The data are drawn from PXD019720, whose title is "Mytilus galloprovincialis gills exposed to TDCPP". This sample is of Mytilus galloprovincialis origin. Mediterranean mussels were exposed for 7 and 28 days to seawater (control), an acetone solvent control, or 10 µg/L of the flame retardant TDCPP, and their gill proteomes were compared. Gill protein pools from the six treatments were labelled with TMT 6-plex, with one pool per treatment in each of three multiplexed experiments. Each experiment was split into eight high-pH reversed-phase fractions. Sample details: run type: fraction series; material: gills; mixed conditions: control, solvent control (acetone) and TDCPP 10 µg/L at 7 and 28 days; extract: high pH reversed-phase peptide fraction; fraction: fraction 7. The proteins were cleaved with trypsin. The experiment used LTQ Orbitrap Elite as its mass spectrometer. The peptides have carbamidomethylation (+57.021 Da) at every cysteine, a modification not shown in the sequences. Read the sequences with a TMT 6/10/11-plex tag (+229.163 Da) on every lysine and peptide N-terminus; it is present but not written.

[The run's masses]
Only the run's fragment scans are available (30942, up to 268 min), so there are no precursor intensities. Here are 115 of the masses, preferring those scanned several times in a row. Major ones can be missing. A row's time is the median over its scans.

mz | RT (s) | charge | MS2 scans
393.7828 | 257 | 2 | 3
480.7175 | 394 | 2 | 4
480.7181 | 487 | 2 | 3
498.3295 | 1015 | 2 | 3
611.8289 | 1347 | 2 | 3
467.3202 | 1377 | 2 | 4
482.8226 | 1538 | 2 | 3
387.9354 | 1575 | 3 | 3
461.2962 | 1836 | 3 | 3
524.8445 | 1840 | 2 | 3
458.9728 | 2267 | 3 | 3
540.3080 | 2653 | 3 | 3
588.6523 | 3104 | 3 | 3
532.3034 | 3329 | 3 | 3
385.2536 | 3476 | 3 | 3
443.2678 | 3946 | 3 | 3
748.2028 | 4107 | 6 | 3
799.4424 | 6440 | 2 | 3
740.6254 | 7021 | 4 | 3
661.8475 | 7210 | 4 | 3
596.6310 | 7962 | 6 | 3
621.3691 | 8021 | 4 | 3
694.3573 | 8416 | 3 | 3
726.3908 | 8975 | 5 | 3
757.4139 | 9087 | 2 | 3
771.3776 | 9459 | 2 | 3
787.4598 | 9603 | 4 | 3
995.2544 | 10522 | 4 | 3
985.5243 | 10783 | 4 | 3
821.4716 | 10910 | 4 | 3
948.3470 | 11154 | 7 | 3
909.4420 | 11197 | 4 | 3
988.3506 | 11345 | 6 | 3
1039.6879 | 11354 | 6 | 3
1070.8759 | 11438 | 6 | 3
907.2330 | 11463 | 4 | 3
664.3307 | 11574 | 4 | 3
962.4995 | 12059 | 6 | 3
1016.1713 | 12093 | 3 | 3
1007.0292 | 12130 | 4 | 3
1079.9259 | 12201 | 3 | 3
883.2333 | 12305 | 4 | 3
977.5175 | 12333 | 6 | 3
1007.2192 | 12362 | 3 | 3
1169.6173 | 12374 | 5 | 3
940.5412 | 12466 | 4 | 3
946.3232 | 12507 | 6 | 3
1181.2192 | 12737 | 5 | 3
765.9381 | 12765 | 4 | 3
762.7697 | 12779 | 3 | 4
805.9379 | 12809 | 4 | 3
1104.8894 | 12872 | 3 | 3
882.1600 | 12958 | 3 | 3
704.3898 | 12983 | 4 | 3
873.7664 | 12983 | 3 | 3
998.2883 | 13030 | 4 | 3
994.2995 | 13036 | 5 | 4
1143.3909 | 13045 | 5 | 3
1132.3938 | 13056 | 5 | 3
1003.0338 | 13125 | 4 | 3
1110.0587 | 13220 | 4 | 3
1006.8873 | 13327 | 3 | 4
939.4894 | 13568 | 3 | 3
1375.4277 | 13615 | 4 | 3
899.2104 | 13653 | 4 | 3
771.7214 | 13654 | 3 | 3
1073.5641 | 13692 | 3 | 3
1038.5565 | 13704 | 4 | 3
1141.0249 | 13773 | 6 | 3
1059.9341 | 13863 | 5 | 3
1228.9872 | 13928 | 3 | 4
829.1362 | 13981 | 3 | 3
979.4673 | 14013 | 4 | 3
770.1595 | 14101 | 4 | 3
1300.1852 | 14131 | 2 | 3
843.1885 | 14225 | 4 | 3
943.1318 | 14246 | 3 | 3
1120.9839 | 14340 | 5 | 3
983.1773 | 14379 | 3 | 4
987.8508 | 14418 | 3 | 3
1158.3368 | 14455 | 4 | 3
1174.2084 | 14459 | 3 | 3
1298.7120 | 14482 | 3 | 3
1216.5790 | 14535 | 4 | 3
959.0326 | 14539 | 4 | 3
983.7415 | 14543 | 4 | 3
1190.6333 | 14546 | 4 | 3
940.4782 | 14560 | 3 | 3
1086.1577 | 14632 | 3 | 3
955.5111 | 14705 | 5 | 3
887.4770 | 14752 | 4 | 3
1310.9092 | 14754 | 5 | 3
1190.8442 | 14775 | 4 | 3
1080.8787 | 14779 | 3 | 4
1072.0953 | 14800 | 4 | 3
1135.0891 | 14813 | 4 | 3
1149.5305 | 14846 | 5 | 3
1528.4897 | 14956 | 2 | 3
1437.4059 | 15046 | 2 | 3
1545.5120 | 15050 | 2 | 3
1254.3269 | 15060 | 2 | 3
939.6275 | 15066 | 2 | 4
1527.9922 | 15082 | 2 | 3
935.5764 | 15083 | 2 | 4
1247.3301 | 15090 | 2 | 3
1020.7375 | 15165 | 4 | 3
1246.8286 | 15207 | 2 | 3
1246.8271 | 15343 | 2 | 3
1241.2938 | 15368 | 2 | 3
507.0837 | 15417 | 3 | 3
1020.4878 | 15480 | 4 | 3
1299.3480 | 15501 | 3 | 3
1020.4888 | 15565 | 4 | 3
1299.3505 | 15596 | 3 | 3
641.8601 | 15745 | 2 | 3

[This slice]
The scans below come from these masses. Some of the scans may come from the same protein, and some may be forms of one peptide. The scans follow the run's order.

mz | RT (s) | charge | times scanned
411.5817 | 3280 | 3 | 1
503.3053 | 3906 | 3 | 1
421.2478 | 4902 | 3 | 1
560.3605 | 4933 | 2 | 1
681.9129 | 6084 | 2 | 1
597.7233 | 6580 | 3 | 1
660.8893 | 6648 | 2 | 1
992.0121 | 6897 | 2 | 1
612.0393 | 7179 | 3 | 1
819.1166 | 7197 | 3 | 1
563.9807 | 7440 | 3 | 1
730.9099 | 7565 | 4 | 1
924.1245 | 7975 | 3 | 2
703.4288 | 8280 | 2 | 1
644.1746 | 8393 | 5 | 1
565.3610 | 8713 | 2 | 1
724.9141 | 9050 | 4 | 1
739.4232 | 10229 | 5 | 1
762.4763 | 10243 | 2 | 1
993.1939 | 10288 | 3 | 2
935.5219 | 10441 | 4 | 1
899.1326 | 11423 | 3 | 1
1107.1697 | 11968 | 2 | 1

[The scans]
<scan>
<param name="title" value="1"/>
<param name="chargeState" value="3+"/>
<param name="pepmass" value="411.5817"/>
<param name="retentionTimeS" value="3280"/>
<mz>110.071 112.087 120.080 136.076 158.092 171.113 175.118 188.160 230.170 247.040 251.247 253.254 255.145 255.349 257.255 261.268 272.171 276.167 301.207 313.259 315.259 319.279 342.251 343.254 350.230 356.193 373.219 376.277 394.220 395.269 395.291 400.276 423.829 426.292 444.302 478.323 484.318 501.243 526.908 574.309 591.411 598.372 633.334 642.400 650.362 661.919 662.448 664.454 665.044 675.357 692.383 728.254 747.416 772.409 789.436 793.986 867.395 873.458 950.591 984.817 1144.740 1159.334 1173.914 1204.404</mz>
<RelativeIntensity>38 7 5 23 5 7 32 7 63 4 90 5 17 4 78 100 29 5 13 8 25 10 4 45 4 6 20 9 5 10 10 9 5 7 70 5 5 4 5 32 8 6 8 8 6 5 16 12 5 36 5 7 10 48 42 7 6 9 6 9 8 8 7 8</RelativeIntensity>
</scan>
Suggested sequence: LTPTYRPR [high]
Fragment ions:
- 112.087: imm(R-17)
- 136.076: imm(Y)
- 158.092: y(1)-17
- 175.118: y(1)
- 230.170: whole tag
- 255.145: y(2)-17
- 272.171: y(2)
- 315.259: a(1)
- 343.254: b(1)
- 426.292: b(2)-18
- 444.302: b(2)
- 574.309: y(4)-17
- 642.400: b(4)
- 675.357: y(5)-17
- 692.383: y(5)
- 772.409: y(6)-17
- 789.436: y(6)
- 873.458: y(7)-17

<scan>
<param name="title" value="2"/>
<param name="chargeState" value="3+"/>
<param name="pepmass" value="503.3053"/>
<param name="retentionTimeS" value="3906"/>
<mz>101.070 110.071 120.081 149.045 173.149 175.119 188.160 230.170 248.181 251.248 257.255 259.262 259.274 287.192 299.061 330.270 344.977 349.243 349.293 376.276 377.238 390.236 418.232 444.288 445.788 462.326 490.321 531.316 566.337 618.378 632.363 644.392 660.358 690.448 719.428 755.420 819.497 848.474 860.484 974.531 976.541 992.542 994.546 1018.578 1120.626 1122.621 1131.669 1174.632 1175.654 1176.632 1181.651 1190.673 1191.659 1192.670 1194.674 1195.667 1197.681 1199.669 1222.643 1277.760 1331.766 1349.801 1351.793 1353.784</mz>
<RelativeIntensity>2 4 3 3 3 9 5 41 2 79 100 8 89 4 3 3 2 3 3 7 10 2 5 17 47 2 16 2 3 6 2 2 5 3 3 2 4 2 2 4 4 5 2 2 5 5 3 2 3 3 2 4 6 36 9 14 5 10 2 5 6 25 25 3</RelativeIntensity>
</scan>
Suggested sequence: FIQTQEKR [fairly high]
Fragment ions:
- 101.070: imm(Q)
- 120.081: imm(F)
- 175.119: y(1)
- 230.170: whole tag
- 349.243: a(1)
- 377.238: b(1)
- 462.326: a(2)
- 490.321: b(2)
- 566.337: y(7)^2
- 618.378: b(3)
- 644.392: y(3)-17
- 719.428: b(4)
- 1018.578: y(6)
- 1131.669: y(7)

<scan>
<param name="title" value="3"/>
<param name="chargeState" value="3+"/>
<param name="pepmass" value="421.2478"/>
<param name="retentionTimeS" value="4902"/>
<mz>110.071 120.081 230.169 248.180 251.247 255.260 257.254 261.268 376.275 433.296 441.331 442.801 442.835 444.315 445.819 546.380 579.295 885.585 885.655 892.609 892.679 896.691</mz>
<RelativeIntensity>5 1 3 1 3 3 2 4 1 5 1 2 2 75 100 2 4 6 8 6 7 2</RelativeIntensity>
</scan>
Suggested sequence: FSDHGLK [fairly high]
Fragment ions:
- 110.071: imm(H)
- 120.081: imm(F)
- 230.169: whole tag
- 376.275: y(1)
- 546.380: y(3)
- 579.295: b(3)

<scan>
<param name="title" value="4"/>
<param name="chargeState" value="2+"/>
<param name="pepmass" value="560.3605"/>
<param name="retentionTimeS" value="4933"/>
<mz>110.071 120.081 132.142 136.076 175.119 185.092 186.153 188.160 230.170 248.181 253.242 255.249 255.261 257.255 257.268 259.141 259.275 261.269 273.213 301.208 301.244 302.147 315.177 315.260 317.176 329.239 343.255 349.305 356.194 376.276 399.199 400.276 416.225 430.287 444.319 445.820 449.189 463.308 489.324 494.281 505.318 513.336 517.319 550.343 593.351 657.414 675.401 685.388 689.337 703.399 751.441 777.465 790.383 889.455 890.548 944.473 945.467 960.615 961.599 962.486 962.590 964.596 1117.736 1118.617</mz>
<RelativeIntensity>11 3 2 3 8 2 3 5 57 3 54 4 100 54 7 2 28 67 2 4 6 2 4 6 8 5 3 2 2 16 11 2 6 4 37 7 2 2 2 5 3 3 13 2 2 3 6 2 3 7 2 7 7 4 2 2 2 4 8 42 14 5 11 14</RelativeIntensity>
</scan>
Suggested sequence: IGGISSK [fairly high]
Fragment ions:
- 230.170: whole tag
- 315.260: a(1)
- 343.255: b(1)
- 376.276: y(1)
- 400.276: b(2)
- 463.308: y(2)
- 550.343: y(3)
- 657.414: b(5)
- 777.465: y(6)

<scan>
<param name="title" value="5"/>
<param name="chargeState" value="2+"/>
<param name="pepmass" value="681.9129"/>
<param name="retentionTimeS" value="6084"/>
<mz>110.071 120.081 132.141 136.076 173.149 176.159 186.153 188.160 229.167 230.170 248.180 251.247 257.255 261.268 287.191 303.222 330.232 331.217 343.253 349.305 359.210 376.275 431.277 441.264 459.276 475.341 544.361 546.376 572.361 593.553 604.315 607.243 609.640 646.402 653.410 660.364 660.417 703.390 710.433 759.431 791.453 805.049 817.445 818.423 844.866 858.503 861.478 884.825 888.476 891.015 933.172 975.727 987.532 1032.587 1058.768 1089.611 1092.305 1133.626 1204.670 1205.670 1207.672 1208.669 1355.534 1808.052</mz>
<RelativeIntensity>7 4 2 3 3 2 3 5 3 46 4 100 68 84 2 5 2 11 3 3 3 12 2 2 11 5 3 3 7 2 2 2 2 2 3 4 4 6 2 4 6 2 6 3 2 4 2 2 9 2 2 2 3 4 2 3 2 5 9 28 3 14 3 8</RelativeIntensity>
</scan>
Suggested sequence: TQLMNAVK [high]
Fragment ions:
- 230.170: whole tag
- 303.222: a(1)
- 331.217: b(1)
- 376.275: y(1)
- 431.277: a(2)
- 441.264: b(2)-18
- 459.276: b(2)
- 475.341: y(2)
- 544.361: a(3)
- 546.376: y(3)
- 572.361: b(3)
- 660.417: y(4)
- 703.390: b(4)
- 791.453: y(5)
- 817.445: b(5)
- 888.476: b(6)
- 987.532: b(7)
- 1032.587: y(7)

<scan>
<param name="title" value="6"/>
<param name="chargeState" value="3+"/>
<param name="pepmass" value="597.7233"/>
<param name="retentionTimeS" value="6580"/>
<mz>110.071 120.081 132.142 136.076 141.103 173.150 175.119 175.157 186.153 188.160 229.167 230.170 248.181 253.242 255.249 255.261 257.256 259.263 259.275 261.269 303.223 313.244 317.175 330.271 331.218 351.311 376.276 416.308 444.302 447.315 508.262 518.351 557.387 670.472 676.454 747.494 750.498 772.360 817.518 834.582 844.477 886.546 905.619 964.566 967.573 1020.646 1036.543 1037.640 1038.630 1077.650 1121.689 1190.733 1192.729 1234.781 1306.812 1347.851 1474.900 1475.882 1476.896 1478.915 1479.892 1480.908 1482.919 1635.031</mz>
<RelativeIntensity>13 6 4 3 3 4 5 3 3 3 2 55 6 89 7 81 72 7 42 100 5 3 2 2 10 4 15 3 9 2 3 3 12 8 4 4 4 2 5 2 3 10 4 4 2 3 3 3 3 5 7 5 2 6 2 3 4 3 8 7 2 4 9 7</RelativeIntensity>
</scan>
Suggested sequence: TILLTDATKK [fairly high]
Fragment ions:
- 230.170: whole tag
- 303.223: a(1)
- 331.218: b(1)
- 376.276: y(1)
- 416.308: a(2)
- 444.302: b(2)
- 557.387: b(3)
- 670.472: b(4)
- 834.582: y(3)
- 886.546: b(6)
- 905.619: y(4)
- 1020.646: y(5)
- 1121.689: y(6)
- 1234.781: y(7)
- 1347.851: y(8)

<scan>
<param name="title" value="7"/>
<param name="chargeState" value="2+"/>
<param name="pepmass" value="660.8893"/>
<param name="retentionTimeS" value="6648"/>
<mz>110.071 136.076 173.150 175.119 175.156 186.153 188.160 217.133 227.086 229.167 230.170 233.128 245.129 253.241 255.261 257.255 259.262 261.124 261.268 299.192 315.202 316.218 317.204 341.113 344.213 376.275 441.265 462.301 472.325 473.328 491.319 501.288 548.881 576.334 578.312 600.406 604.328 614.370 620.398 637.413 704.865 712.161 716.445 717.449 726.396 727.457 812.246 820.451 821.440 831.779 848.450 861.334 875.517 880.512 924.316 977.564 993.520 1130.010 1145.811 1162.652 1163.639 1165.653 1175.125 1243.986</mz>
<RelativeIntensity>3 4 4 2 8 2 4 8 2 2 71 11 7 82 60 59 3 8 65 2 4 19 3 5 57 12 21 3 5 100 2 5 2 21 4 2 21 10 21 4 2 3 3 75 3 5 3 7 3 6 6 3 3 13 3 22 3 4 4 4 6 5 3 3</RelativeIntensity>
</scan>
Suggested sequence: NPYPFPK [high]
Fragment ions:
- 136.076: imm(Y)
- 217.133: PF-28 internal
- 230.170: whole tag
- 233.128: PY-28 internal
- 245.129: PF internal
- 261.124: PY internal
- 316.218: a(1)
- 344.213: b(1)
- 376.275: y(1)
- 441.265: b(2)
- 473.328: y(2)
- 576.334: a(3)
- 604.328: b(3)
- 620.398: y(3)
- 717.449: y(4)
- 820.451: a(5)
- 848.450: b(5)
- 880.512: y(5)
- 977.564: y(6)

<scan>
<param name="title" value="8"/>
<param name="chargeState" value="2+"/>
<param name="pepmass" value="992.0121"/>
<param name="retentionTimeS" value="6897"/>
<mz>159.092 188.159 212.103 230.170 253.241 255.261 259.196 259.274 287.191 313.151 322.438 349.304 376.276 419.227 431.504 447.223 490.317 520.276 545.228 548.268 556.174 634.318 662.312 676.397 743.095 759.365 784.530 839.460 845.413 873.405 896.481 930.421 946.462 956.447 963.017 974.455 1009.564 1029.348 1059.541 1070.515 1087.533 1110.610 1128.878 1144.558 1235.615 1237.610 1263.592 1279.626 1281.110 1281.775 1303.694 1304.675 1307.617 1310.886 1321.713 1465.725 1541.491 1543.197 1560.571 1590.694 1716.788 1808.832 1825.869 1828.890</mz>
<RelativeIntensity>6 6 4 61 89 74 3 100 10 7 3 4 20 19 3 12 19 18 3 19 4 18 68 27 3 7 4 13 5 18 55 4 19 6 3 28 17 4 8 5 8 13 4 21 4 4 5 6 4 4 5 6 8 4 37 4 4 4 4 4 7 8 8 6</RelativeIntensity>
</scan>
Suggested sequence: GCTNPNTIGYWNK [high]
Fragment ions:
- 159.092: imm(W)
- 212.103: NP internal
- 230.170: whole tag
- 259.196: a(1)
- 287.191: b(1)
- 313.151: TNP internal
- 376.276: y(1)
- 419.227: a(2)
- 447.223: b(2)
- 490.317: y(2)
- 520.276: a(3)
- 548.268: b(3)
- 634.318: a(4)
- 662.312: b(4)
- 676.397: y(3)
- 759.365: b(5)
- 839.460: y(4)
- 845.413: a(6)
- 873.405: b(6)
- 896.481: y(5)
- 946.462: a(7)
- 956.447: b(7)-18
- 974.455: b(7)
- 1009.564: y(6)
- 1059.541: a(8)
- 1070.515: b(8)-17
- 1087.533: b(8)
- 1110.610: y(7)
- 1144.558: b(9)
- 1279.626: a(10)
- 1303.694: y(9)-18
- 1304.675: y(9)-17
- 1307.617: b(10)
- 1321.713: y(9)

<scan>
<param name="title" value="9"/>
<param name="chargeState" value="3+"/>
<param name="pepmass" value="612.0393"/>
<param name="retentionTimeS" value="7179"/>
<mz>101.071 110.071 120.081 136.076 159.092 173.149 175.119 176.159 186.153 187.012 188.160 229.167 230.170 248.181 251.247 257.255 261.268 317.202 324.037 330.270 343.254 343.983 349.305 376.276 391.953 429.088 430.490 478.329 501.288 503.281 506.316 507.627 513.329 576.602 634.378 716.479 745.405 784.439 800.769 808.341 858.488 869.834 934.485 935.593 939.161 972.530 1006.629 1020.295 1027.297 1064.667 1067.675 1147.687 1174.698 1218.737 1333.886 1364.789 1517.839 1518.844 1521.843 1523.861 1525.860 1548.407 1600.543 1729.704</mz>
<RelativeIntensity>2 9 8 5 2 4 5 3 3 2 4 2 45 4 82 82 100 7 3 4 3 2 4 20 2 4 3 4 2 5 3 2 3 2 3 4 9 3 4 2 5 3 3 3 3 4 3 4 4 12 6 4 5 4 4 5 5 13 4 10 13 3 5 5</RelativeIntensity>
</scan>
Suggested sequence: SWLELNKEK [fairly high]
Fragment ions:
- 159.092: imm(W)
- 230.170: whole tag
- 317.202: b(1)
- 376.276: y(1)
- 503.281: b(2)
- 745.405: b(4)
- 858.488: b(5)
- 972.530: b(6)
- 1218.737: y(6)

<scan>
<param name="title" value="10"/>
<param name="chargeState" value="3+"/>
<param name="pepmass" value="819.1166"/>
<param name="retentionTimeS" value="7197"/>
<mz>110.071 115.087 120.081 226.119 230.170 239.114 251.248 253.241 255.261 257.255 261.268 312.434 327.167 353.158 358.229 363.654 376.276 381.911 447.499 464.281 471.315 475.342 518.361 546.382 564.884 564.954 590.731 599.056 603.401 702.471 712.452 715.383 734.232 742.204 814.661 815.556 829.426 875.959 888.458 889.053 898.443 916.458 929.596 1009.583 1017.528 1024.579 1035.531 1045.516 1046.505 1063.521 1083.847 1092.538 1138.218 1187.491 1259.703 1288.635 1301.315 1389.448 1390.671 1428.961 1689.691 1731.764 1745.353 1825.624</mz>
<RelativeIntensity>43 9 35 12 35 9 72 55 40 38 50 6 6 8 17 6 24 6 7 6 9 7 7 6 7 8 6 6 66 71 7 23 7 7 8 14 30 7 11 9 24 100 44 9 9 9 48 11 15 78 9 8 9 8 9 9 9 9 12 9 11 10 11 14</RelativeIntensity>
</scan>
Suggested sequence: QLEDNSFPQTHNIVGAVK [high]
Fragment ions:
- 110.071: imm(H)
- 120.081: imm(F)
- 226.119: PQ internal
- 230.170: whole tag
- 239.114: TH internal
- 327.167: PQT internal
- 353.158: THN internal
- 358.229: b(1)
- 376.276: y(1)
- 471.315: b(2)
- 475.342: y(2)
- 546.382: y(3)
- 603.401: y(4)
- 702.471: y(5)
- 715.383: b(4)
- 815.556: y(6)
- 829.426: b(5)
- 888.458: a(6)
- 898.443: b(6)-18
- 916.458: b(6)
- 929.596: y(7)
- 1035.531: a(7)
- 1045.516: b(7)-18
- 1046.505: b(7)-17
- 1063.521: b(7)
- 1288.635: b(9)

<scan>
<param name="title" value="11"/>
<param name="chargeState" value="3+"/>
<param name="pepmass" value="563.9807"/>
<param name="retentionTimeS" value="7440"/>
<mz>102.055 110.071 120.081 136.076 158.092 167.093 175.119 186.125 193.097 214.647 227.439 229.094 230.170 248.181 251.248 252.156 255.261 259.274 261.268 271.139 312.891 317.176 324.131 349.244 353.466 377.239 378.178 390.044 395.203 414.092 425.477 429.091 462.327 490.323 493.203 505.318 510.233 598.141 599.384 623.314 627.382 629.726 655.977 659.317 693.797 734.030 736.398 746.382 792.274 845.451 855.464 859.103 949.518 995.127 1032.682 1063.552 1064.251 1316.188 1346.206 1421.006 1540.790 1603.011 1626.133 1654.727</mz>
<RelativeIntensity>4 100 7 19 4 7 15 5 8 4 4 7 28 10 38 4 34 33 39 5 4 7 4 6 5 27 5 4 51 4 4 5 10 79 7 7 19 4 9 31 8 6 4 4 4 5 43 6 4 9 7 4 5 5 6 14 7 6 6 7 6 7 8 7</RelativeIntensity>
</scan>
Suggested sequence: FLHGGNVLIDGYR [high]
Fragment ions:
- 110.071: imm(H)
- 120.081: imm(F)
- 136.076: imm(Y)
- 158.092: y(1)-17
- 175.119: y(1)
- 229.094: GGN internal
- 230.170: whole tag
- 271.139: GNV internal
- 349.244: a(1)
- 377.239: b(1)
- 378.178: y(3)-17
- 395.203: y(3)
- 462.327: a(2)
- 490.323: b(2)
- 493.203: y(4)-17
- 510.233: y(4)
- 599.384: a(3)
- 623.314: y(5)
- 627.382: b(3)
- 736.398: y(6)
- 855.464: b(6)
- 949.518: y(8)
- 1063.552: y(10)

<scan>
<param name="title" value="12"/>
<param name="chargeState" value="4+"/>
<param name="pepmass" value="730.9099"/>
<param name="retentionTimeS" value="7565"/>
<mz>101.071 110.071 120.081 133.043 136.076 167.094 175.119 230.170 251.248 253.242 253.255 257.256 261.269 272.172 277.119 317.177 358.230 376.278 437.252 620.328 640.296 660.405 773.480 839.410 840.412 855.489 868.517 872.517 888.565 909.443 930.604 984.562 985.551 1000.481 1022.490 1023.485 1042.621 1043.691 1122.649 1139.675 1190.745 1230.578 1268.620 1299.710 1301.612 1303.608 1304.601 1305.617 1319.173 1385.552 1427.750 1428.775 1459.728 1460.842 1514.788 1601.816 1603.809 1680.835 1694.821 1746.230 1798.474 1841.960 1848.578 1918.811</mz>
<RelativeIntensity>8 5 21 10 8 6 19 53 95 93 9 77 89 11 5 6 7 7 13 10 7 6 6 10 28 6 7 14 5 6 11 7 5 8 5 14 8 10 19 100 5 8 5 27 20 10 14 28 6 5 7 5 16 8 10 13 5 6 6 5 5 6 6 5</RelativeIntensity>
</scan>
Suggested sequence: KITELFESSQCPGLNEKPR [high]
Fragment ions:
- 101.071: imm(Q)
- 120.081: imm(F)
- 133.043: imm(C(cam))
- 175.119: y(1)
- 230.170: whole tag
- 272.172: y(2)
- 660.405: b(7)^2
- 855.489: y(5)-17
- 872.517: y(5)
- 930.604: b(4)
- 1042.621: y(7)
- 1043.691: b(5)
- 1122.649: y(8)-17
- 1139.675: y(8)
- 1190.745: b(6)
- 1299.710: y(9)
- 1427.750: y(10)
- 1514.788: y(11)
- 1601.816: y(12)

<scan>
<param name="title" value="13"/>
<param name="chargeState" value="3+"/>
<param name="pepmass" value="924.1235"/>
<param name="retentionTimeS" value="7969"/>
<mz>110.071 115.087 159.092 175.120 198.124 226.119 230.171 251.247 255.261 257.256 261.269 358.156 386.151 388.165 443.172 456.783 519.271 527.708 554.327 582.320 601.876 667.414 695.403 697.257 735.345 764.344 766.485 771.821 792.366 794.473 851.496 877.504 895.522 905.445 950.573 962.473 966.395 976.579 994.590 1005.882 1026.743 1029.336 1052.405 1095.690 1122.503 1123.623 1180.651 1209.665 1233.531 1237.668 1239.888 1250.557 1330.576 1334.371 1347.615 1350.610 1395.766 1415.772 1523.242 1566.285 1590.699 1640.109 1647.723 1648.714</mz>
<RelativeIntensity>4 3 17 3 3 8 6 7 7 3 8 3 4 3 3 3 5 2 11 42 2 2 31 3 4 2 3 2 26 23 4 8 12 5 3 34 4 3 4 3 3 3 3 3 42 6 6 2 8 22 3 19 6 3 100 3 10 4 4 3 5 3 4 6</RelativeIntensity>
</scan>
Suggested sequence: TNHLVTVEGGWPQCGIGSEICAR [high]
Fragment ions:
- 110.071: imm(H)
- 159.092: imm(W)
- 175.120: y(1)
- 198.124: PQ-28 internal
- 226.119: PQ internal
- 230.171: whole tag
- 386.151: PQC internal
- 388.165: CGIG internal
- 443.172: PQCG internal
- 519.271: y(4)
- 554.327: a(3)
- 582.320: b(3)
- 695.403: b(4)
- 735.345: y(6)
- 792.366: y(7)
- 794.473: b(5)
- 877.504: b(6)-18
- 895.522: b(6)
- 905.445: y(8)
- 962.473: y(9)
- 976.579: b(7)-18
- 994.590: b(7)
- 1122.503: y(10)
- 1123.623: b(8)
- 1180.651: b(9)
- 1233.531: y(11)-17
- 1237.668: b(10)
- 1250.557: y(11)
- 1330.576: y(12)-17
- 1347.615: y(12)
- 1590.699: y(14)
- 1647.723: y(15)
- 1648.714: y(15) M+1

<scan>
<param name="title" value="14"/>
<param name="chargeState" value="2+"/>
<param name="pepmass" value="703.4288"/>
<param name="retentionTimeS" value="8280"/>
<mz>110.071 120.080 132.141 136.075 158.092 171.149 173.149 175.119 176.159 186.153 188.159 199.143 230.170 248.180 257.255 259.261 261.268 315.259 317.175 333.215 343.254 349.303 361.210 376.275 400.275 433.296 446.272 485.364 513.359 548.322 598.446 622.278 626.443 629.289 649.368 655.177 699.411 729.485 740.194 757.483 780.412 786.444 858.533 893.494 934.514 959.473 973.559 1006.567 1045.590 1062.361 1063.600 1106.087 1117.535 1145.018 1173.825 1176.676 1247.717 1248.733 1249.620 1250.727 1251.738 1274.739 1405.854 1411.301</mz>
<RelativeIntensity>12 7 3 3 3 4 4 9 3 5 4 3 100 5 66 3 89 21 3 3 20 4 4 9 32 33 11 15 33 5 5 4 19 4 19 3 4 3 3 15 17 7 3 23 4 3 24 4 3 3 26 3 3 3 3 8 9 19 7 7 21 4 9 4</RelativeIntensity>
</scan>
Suggested sequence: IGIIMTDGK [high]
Fragment ions:
- 230.170: whole tag
- 315.259: a(1)
- 343.254: b(1)
- 376.275: y(1)
- 400.275: b(2)
- 433.296: y(2)
- 485.364: a(3)
- 513.359: b(3)
- 548.322: y(3)
- 598.446: a(4)
- 626.443: b(4)
- 649.368: y(4)
- 729.485: a(5)
- 757.483: b(5)
- 780.412: y(5)
- 858.533: b(6)
- 893.494: y(6)
- 973.559: b(7)
- 1045.590: y(8)-18
- 1063.600: y(8)
- 1405.854: parent

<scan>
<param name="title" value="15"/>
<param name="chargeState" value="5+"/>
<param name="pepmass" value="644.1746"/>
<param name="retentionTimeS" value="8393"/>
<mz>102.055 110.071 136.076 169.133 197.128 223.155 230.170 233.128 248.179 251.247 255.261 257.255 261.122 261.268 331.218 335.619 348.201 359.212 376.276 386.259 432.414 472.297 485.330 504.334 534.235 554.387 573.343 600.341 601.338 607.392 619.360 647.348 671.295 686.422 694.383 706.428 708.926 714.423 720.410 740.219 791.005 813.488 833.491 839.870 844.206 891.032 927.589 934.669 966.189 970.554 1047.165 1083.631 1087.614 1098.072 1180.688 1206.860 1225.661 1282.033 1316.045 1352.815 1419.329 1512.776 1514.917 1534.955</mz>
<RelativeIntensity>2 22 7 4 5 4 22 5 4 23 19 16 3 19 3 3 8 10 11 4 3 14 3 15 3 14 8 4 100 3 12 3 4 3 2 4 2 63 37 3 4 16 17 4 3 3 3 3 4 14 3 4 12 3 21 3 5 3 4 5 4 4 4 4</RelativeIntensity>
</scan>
Suggested sequence: EIEIVPVKPYLCHPLHITDQK [high]
Fragment ions:
- 102.055: imm(E)
- 110.071: imm(H)
- 136.076: imm(Y)
- 169.133: VP-28 internal
- 197.128: VP internal
- 230.170: whole tag
- 233.128: PY-28 internal
- 261.122: PY internal
- 331.218: a(1)
- 348.201: HPL internal
- 359.212: b(1)
- 376.276: y(1)
- 472.297: b(2)
- 504.334: y(2)
- 534.235: PYLC internal
- 554.387: PVK internal
- 573.343: a(3)
- 601.338: b(3)
- 619.360: y(3)
- 671.295: PYLCH internal
- 714.423: b(4)
- 720.410: y(4)
- 813.488: b(5)
- 833.491: y(5)
- 927.589: PVKPYL internal
- 970.554: y(6)
- 1083.631: y(7)
- 1180.688: y(8)

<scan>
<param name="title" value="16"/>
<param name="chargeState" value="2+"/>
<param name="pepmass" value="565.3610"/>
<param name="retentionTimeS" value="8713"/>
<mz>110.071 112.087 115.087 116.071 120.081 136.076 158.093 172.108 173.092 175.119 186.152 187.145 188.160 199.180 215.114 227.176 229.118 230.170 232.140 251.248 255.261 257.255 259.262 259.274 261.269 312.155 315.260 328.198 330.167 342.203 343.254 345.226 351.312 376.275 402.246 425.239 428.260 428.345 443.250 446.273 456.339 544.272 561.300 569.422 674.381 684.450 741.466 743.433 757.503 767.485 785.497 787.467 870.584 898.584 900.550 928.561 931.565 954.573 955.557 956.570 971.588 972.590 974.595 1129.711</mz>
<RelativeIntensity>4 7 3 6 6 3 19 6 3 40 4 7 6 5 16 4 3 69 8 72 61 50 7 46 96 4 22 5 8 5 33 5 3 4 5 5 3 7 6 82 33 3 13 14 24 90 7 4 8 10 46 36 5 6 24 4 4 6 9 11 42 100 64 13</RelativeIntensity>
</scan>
Suggested sequence: LILDTLGR [high]
Fragment ions:
- 112.087: imm(R-17)
- 158.093: y(1)-17
- 175.119: y(1)
- 215.114: y(2)-17
- 230.170: whole tag
- 232.140: y(2)
- 312.155: LDT-18 internal
- 315.260: a(1)
- 328.198: y(3)-17
- 330.167: LDT internal
- 342.203: ILD internal
- 343.254: b(1)
- 345.226: y(3)
- 428.260: y(4)-18
- 428.345: a(2)
- 443.250: ILDT internal
- 446.273: y(4)
- 456.339: b(2)
- 544.272: y(5)-17
- 561.300: y(5)
- 569.422: b(3)
- 674.381: y(6)
- 684.450: b(4)
- 757.503: a(5)
- 767.485: b(5)-18
- 785.497: b(5)
- 787.467: y(7)
- 870.584: a(6)
- 898.584: b(6)
- 1129.711: parent

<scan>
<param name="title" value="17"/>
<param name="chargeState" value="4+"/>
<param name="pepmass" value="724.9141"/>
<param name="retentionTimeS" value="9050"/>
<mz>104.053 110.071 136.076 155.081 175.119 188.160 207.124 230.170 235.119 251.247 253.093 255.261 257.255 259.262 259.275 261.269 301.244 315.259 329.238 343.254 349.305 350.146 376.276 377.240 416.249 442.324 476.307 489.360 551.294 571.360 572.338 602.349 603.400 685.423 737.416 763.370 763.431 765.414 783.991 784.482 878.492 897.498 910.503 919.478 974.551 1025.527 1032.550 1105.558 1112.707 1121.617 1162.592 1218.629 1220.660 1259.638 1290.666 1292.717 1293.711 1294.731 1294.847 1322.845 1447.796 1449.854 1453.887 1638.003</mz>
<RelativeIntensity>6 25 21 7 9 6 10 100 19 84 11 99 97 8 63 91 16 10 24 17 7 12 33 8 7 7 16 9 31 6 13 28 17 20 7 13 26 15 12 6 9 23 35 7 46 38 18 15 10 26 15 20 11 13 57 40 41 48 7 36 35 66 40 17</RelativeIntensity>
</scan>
Suggested sequence: LVEKPSPLMLAPHDFCNIK [high]
Fragment ions:
- 104.053: imm(M)
- 110.071: imm(H)
- 230.170: whole tag
- 315.259: a(1)
- 343.254: b(1)
- 350.146: PHD internal
- 376.276: y(1)
- 442.324: b(2)
- 489.360: y(2)
- 571.360: b(3)
- 603.400: y(3)
- 763.431: y(4)
- 765.414: b(16)^3
- 783.991: b(10)^2
- 910.503: y(5)
- 1025.527: y(6)
- 1112.707: b(6)
- 1162.592: y(7)
- 1259.638: y(8)
- 1294.847: a(8)
- 1322.845: b(8)
- 1453.887: b(9)
- 1638.003: b(11)

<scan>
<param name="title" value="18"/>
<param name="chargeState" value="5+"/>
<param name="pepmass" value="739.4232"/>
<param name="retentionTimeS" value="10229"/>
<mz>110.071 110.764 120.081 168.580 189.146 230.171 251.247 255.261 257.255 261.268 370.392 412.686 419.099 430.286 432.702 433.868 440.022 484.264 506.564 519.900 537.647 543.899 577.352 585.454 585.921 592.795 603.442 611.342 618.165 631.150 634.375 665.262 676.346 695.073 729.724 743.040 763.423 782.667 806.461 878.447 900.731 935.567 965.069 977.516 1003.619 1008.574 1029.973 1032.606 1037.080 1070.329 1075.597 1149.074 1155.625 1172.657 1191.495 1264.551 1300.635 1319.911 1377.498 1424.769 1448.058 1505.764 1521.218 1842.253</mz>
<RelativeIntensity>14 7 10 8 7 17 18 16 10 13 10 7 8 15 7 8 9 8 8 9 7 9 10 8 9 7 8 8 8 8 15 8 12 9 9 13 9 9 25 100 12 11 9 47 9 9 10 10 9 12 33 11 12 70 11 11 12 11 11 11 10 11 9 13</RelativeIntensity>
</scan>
Suggested sequence: SIFGEDVLANLSIEKPVHLPPTAPVQGHIR [fairly high]
Fragment ions:
- 110.071: imm(H)
- 120.081: imm(F)
- 230.171: whole tag
- 430.286: b(2)
- 577.352: b(3)
- 634.375: b(4)
- 763.423: b(5)
- 806.461: y(7)
- 878.447: b(6)
- 977.516: b(7)
- 1075.597: y(10)
- 1155.625: y(11)-17
- 1172.657: y(11)

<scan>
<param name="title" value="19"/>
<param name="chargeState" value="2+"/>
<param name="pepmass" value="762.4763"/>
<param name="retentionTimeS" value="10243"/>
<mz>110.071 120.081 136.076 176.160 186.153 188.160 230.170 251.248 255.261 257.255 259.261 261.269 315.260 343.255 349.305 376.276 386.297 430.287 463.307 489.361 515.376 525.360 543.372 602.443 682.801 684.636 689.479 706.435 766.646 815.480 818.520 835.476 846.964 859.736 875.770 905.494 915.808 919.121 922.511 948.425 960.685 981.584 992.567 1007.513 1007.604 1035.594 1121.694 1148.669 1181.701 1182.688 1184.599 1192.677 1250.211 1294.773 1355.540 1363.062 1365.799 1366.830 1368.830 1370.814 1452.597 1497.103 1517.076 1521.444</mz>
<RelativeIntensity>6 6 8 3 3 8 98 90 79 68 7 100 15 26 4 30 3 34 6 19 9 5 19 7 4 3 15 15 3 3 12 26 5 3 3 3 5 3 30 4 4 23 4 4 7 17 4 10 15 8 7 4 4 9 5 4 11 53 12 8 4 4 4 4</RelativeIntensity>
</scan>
Suggested sequence: ISIYESLLK [high]
Fragment ions:
- 136.076: imm(Y)
- 230.170: whole tag
- 315.260: a(1)
- 343.255: b(1)
- 376.276: y(1)
- 430.287: b(2)
- 489.361: y(2)
- 515.376: a(3)
- 525.360: b(3)-18
- 543.372: b(3)
- 602.443: y(3)
- 689.479: y(4)
- 706.435: b(4)
- 818.520: y(5)
- 835.476: b(5)
- 922.511: b(6)
- 981.584: y(6)
- 1007.604: a(7)
- 1035.594: b(7)
- 1148.669: b(8)
- 1181.701: y(8)

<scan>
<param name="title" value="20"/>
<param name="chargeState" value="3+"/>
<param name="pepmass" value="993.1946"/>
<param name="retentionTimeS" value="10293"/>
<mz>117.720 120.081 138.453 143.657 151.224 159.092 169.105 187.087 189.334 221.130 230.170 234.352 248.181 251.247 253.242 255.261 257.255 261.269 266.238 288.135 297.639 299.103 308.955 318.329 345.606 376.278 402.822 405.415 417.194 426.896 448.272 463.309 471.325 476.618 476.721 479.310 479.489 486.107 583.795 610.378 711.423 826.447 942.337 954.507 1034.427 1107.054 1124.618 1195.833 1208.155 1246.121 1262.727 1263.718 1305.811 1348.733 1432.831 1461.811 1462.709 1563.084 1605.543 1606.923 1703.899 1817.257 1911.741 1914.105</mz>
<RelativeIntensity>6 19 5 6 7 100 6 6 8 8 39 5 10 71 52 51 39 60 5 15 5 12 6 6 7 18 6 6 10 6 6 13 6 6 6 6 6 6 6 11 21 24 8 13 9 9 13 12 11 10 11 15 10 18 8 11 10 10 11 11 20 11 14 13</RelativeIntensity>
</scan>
Suggested sequence: not identified

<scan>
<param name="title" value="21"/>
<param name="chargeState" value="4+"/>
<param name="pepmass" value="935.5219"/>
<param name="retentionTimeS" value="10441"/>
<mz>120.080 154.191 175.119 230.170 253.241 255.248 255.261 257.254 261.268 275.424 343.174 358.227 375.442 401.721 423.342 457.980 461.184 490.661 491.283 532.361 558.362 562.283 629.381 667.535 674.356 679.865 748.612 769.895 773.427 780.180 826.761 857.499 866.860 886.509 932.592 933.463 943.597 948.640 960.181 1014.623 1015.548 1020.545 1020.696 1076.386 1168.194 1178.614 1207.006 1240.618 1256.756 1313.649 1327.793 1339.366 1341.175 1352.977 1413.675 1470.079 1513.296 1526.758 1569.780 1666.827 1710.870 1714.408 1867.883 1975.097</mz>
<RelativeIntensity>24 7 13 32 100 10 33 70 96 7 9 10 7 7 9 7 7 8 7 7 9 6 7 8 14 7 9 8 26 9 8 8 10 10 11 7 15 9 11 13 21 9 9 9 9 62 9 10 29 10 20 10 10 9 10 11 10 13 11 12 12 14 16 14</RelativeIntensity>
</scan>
Suggested sequence: QKVEAIEAITGFETNNKYEIVNSLGQR [fairly high]
Fragment ions:
- 120.080: imm(F)
- 175.119: y(1)
- 230.170: whole tag
- 343.174: y(3)-17
- 358.227: b(1)
- 674.356: y(6)
- 773.427: y(7)
- 886.509: y(8)
- 943.597: b(4)
- 1014.623: b(5)
- 1015.548: y(9)
- 1178.614: y(10)
- 1256.756: b(7)
- 1327.793: b(8)

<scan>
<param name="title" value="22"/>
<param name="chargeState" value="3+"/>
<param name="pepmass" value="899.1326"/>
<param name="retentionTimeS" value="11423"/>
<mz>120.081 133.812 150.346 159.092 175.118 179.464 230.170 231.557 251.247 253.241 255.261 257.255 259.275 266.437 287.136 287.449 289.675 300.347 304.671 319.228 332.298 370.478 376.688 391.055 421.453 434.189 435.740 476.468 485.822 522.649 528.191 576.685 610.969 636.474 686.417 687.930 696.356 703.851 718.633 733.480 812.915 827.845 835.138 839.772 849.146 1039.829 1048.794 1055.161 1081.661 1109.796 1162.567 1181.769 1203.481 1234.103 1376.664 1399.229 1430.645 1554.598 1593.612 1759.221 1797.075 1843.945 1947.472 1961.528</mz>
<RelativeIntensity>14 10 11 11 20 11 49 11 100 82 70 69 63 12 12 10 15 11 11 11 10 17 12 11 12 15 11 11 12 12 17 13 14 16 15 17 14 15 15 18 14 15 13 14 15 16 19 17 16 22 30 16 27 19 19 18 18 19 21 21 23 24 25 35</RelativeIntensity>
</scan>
Suggested sequence: no peptide assigned

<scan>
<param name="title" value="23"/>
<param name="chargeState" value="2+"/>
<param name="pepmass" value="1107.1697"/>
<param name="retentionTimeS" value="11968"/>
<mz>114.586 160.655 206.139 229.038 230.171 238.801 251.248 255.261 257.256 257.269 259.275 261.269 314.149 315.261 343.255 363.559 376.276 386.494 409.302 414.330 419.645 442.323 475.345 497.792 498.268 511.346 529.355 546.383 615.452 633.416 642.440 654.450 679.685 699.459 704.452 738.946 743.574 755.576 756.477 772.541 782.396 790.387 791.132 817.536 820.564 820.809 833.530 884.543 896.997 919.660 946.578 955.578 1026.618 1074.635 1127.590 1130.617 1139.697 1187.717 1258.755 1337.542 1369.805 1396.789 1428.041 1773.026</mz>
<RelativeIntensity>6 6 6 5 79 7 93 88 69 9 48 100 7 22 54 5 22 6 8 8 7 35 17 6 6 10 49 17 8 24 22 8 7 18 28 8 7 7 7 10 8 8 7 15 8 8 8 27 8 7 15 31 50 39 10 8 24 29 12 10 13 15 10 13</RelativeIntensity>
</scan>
Suggested sequence: LVSLGGQAAIQELASAVK [high]
Fragment ions:
- 230.171: whole tag
- 314.149: GGQA internal
- 315.261: a(1)
- 343.255: b(1)
- 376.276: y(1)
- 414.330: a(2)
- 442.323: b(2)
- 475.345: y(2)
- 511.346: b(3)-18
- 529.355: b(3)
- 546.383: y(3)
- 633.416: y(4)
- 642.440: b(4)
- 699.459: b(5)
- 704.452: y(5)
- 756.477: b(6)
- 817.536: y(6)
- 884.543: b(7)
- 946.578: y(7)
- 955.578: b(8)
- 1026.618: b(9)
- 1074.635: y(8)
- 1139.697: b(10)
- 1187.717: y(9)
- 1258.755: y(10)
- 1396.789: b(12)

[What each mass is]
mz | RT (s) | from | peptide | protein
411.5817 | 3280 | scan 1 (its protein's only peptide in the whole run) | LTPTYRPR | Uncharacterized protein (A0A8B6GH77) (rests on one peptide)
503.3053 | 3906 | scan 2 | FIQTQEKR | Phosphatidylinositol transfer protein N-terminal domain-containing protein (A0A8B6HP84)
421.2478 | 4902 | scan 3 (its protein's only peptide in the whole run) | FSDHGLK | Reverse transcriptase domain-containing protein (A0A8B6D5C4) (rests on one peptide)
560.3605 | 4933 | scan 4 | IGGISSK | Uncharacterized protein (A0A8B6BKC2)
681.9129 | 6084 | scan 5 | TQLMNAVK | VWFA domain-containing protein (A0A8B6BGT6)
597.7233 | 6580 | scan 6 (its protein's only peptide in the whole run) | TILLTDATKK | Caspase family p20 domain-containing protein (A0A8B6H770) (rests on one peptide)
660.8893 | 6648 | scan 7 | NPYPFPK | Uncharacterized protein (A0A8B6GU24)
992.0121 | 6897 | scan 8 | GCTNPNTIGYWNK | lysozyme (A0A8B6D5E9)
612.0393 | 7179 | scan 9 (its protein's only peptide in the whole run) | SWLELNKEK | Mitochondrial import inner membrane translocase subunit TIM50 (A0A8B6BG61) (rests on one peptide)
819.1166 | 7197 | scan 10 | QLEDNSFPQTHNIVGAVK | Pyruvate dehydrogenase E1 component subunit beta (A0A8B6FHZ6)
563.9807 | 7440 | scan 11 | FLHGGNVLIDGYR | Uncharacterized protein (A0A8B6BKC2)
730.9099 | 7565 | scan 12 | KITELFESSQCPGLNEKPR | Caspase 2 (A0A8B6DQI6)
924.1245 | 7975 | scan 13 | TNHLVTVEGGWPQCGIGSEICAR | Pyruvate dehydrogenase E1 component subunit beta (A0A8B6FHZ6)
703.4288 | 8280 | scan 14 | IGIIMTDGK | VWFA domain-containing protein (A0A8B6BGT6)
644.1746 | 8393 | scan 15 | EIEIVPVKPYLCHPLHITDQK | Uncharacterized protein (A0A8B6GU24)
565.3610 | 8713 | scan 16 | LILDTLGR | Caspase 2 (A0A8B6DQI6)
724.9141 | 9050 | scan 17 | LVEKPSPLMLAPHDFCNIK | Coatomer subunit beta (A0A8B6F1F4)
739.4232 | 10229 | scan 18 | SIFGEDVLANLSIEKPVHLPPTAPVQGHIR | Coatomer subunit beta (A0A8B6F1F4)
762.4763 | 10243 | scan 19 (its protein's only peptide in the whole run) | ISIYESLLK | Signal recognition particle subunit SRP68 (A0A8B6H4W1) (rests on one peptide)
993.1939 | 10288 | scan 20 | unlabelled | -
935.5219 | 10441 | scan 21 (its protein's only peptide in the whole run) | QKVEAIEAITGFETNNKYEIVNSLGQR | Phospholipid scramblase (A0A8B6E707) (rests on one peptide)
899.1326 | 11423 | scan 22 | unlabelled | -
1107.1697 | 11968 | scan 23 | LVSLGGQAAIQELASAVK | Leucine zipper transcription factor-like protein 1 (A0A8B6EUH6)

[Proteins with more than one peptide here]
- Scans 4 and 11: 2 peptides of Uncharacterized protein (MGAL_10B053150, A0A8B6BKC2). These scans cover residues 948-954 and 1149-1161 of its 3130 residues.
- Scans 5 and 14: 2 peptides of VWFA domain-containing protein (MGAL_10B043752, A0A8B6BGT6). These scans cover residues 90-97 and 133-141 of its 222 residues.
- Scans 7 and 15: 2 peptides of Uncharacterized protein (MGAL_10B084806, A0A8B6GU24). These scans cover residues 10-16 and 115-135 of its 170 residues.
- Scans 10 and 13: 2 peptides of Pyruvate dehydrogenase E1 component subunit beta (MGAL_10B004524, A0A8B6FHZ6). These scans cover residues 288-310 and 339-356 of its 362 residues.
- Scans 12 and 16: 2 peptides of Caspase 2 (MGAL_10B090674, A0A8B6DQI6). These scans cover residues 56-63 and 244-262 of its 418 residues.
- Scans 17 and 18: 2 peptides of Coatomer subunit beta (MGAL_10B014351, A0A8B6F1F4). These scans cover residues 786-804 and 917-946 of its 977 residues.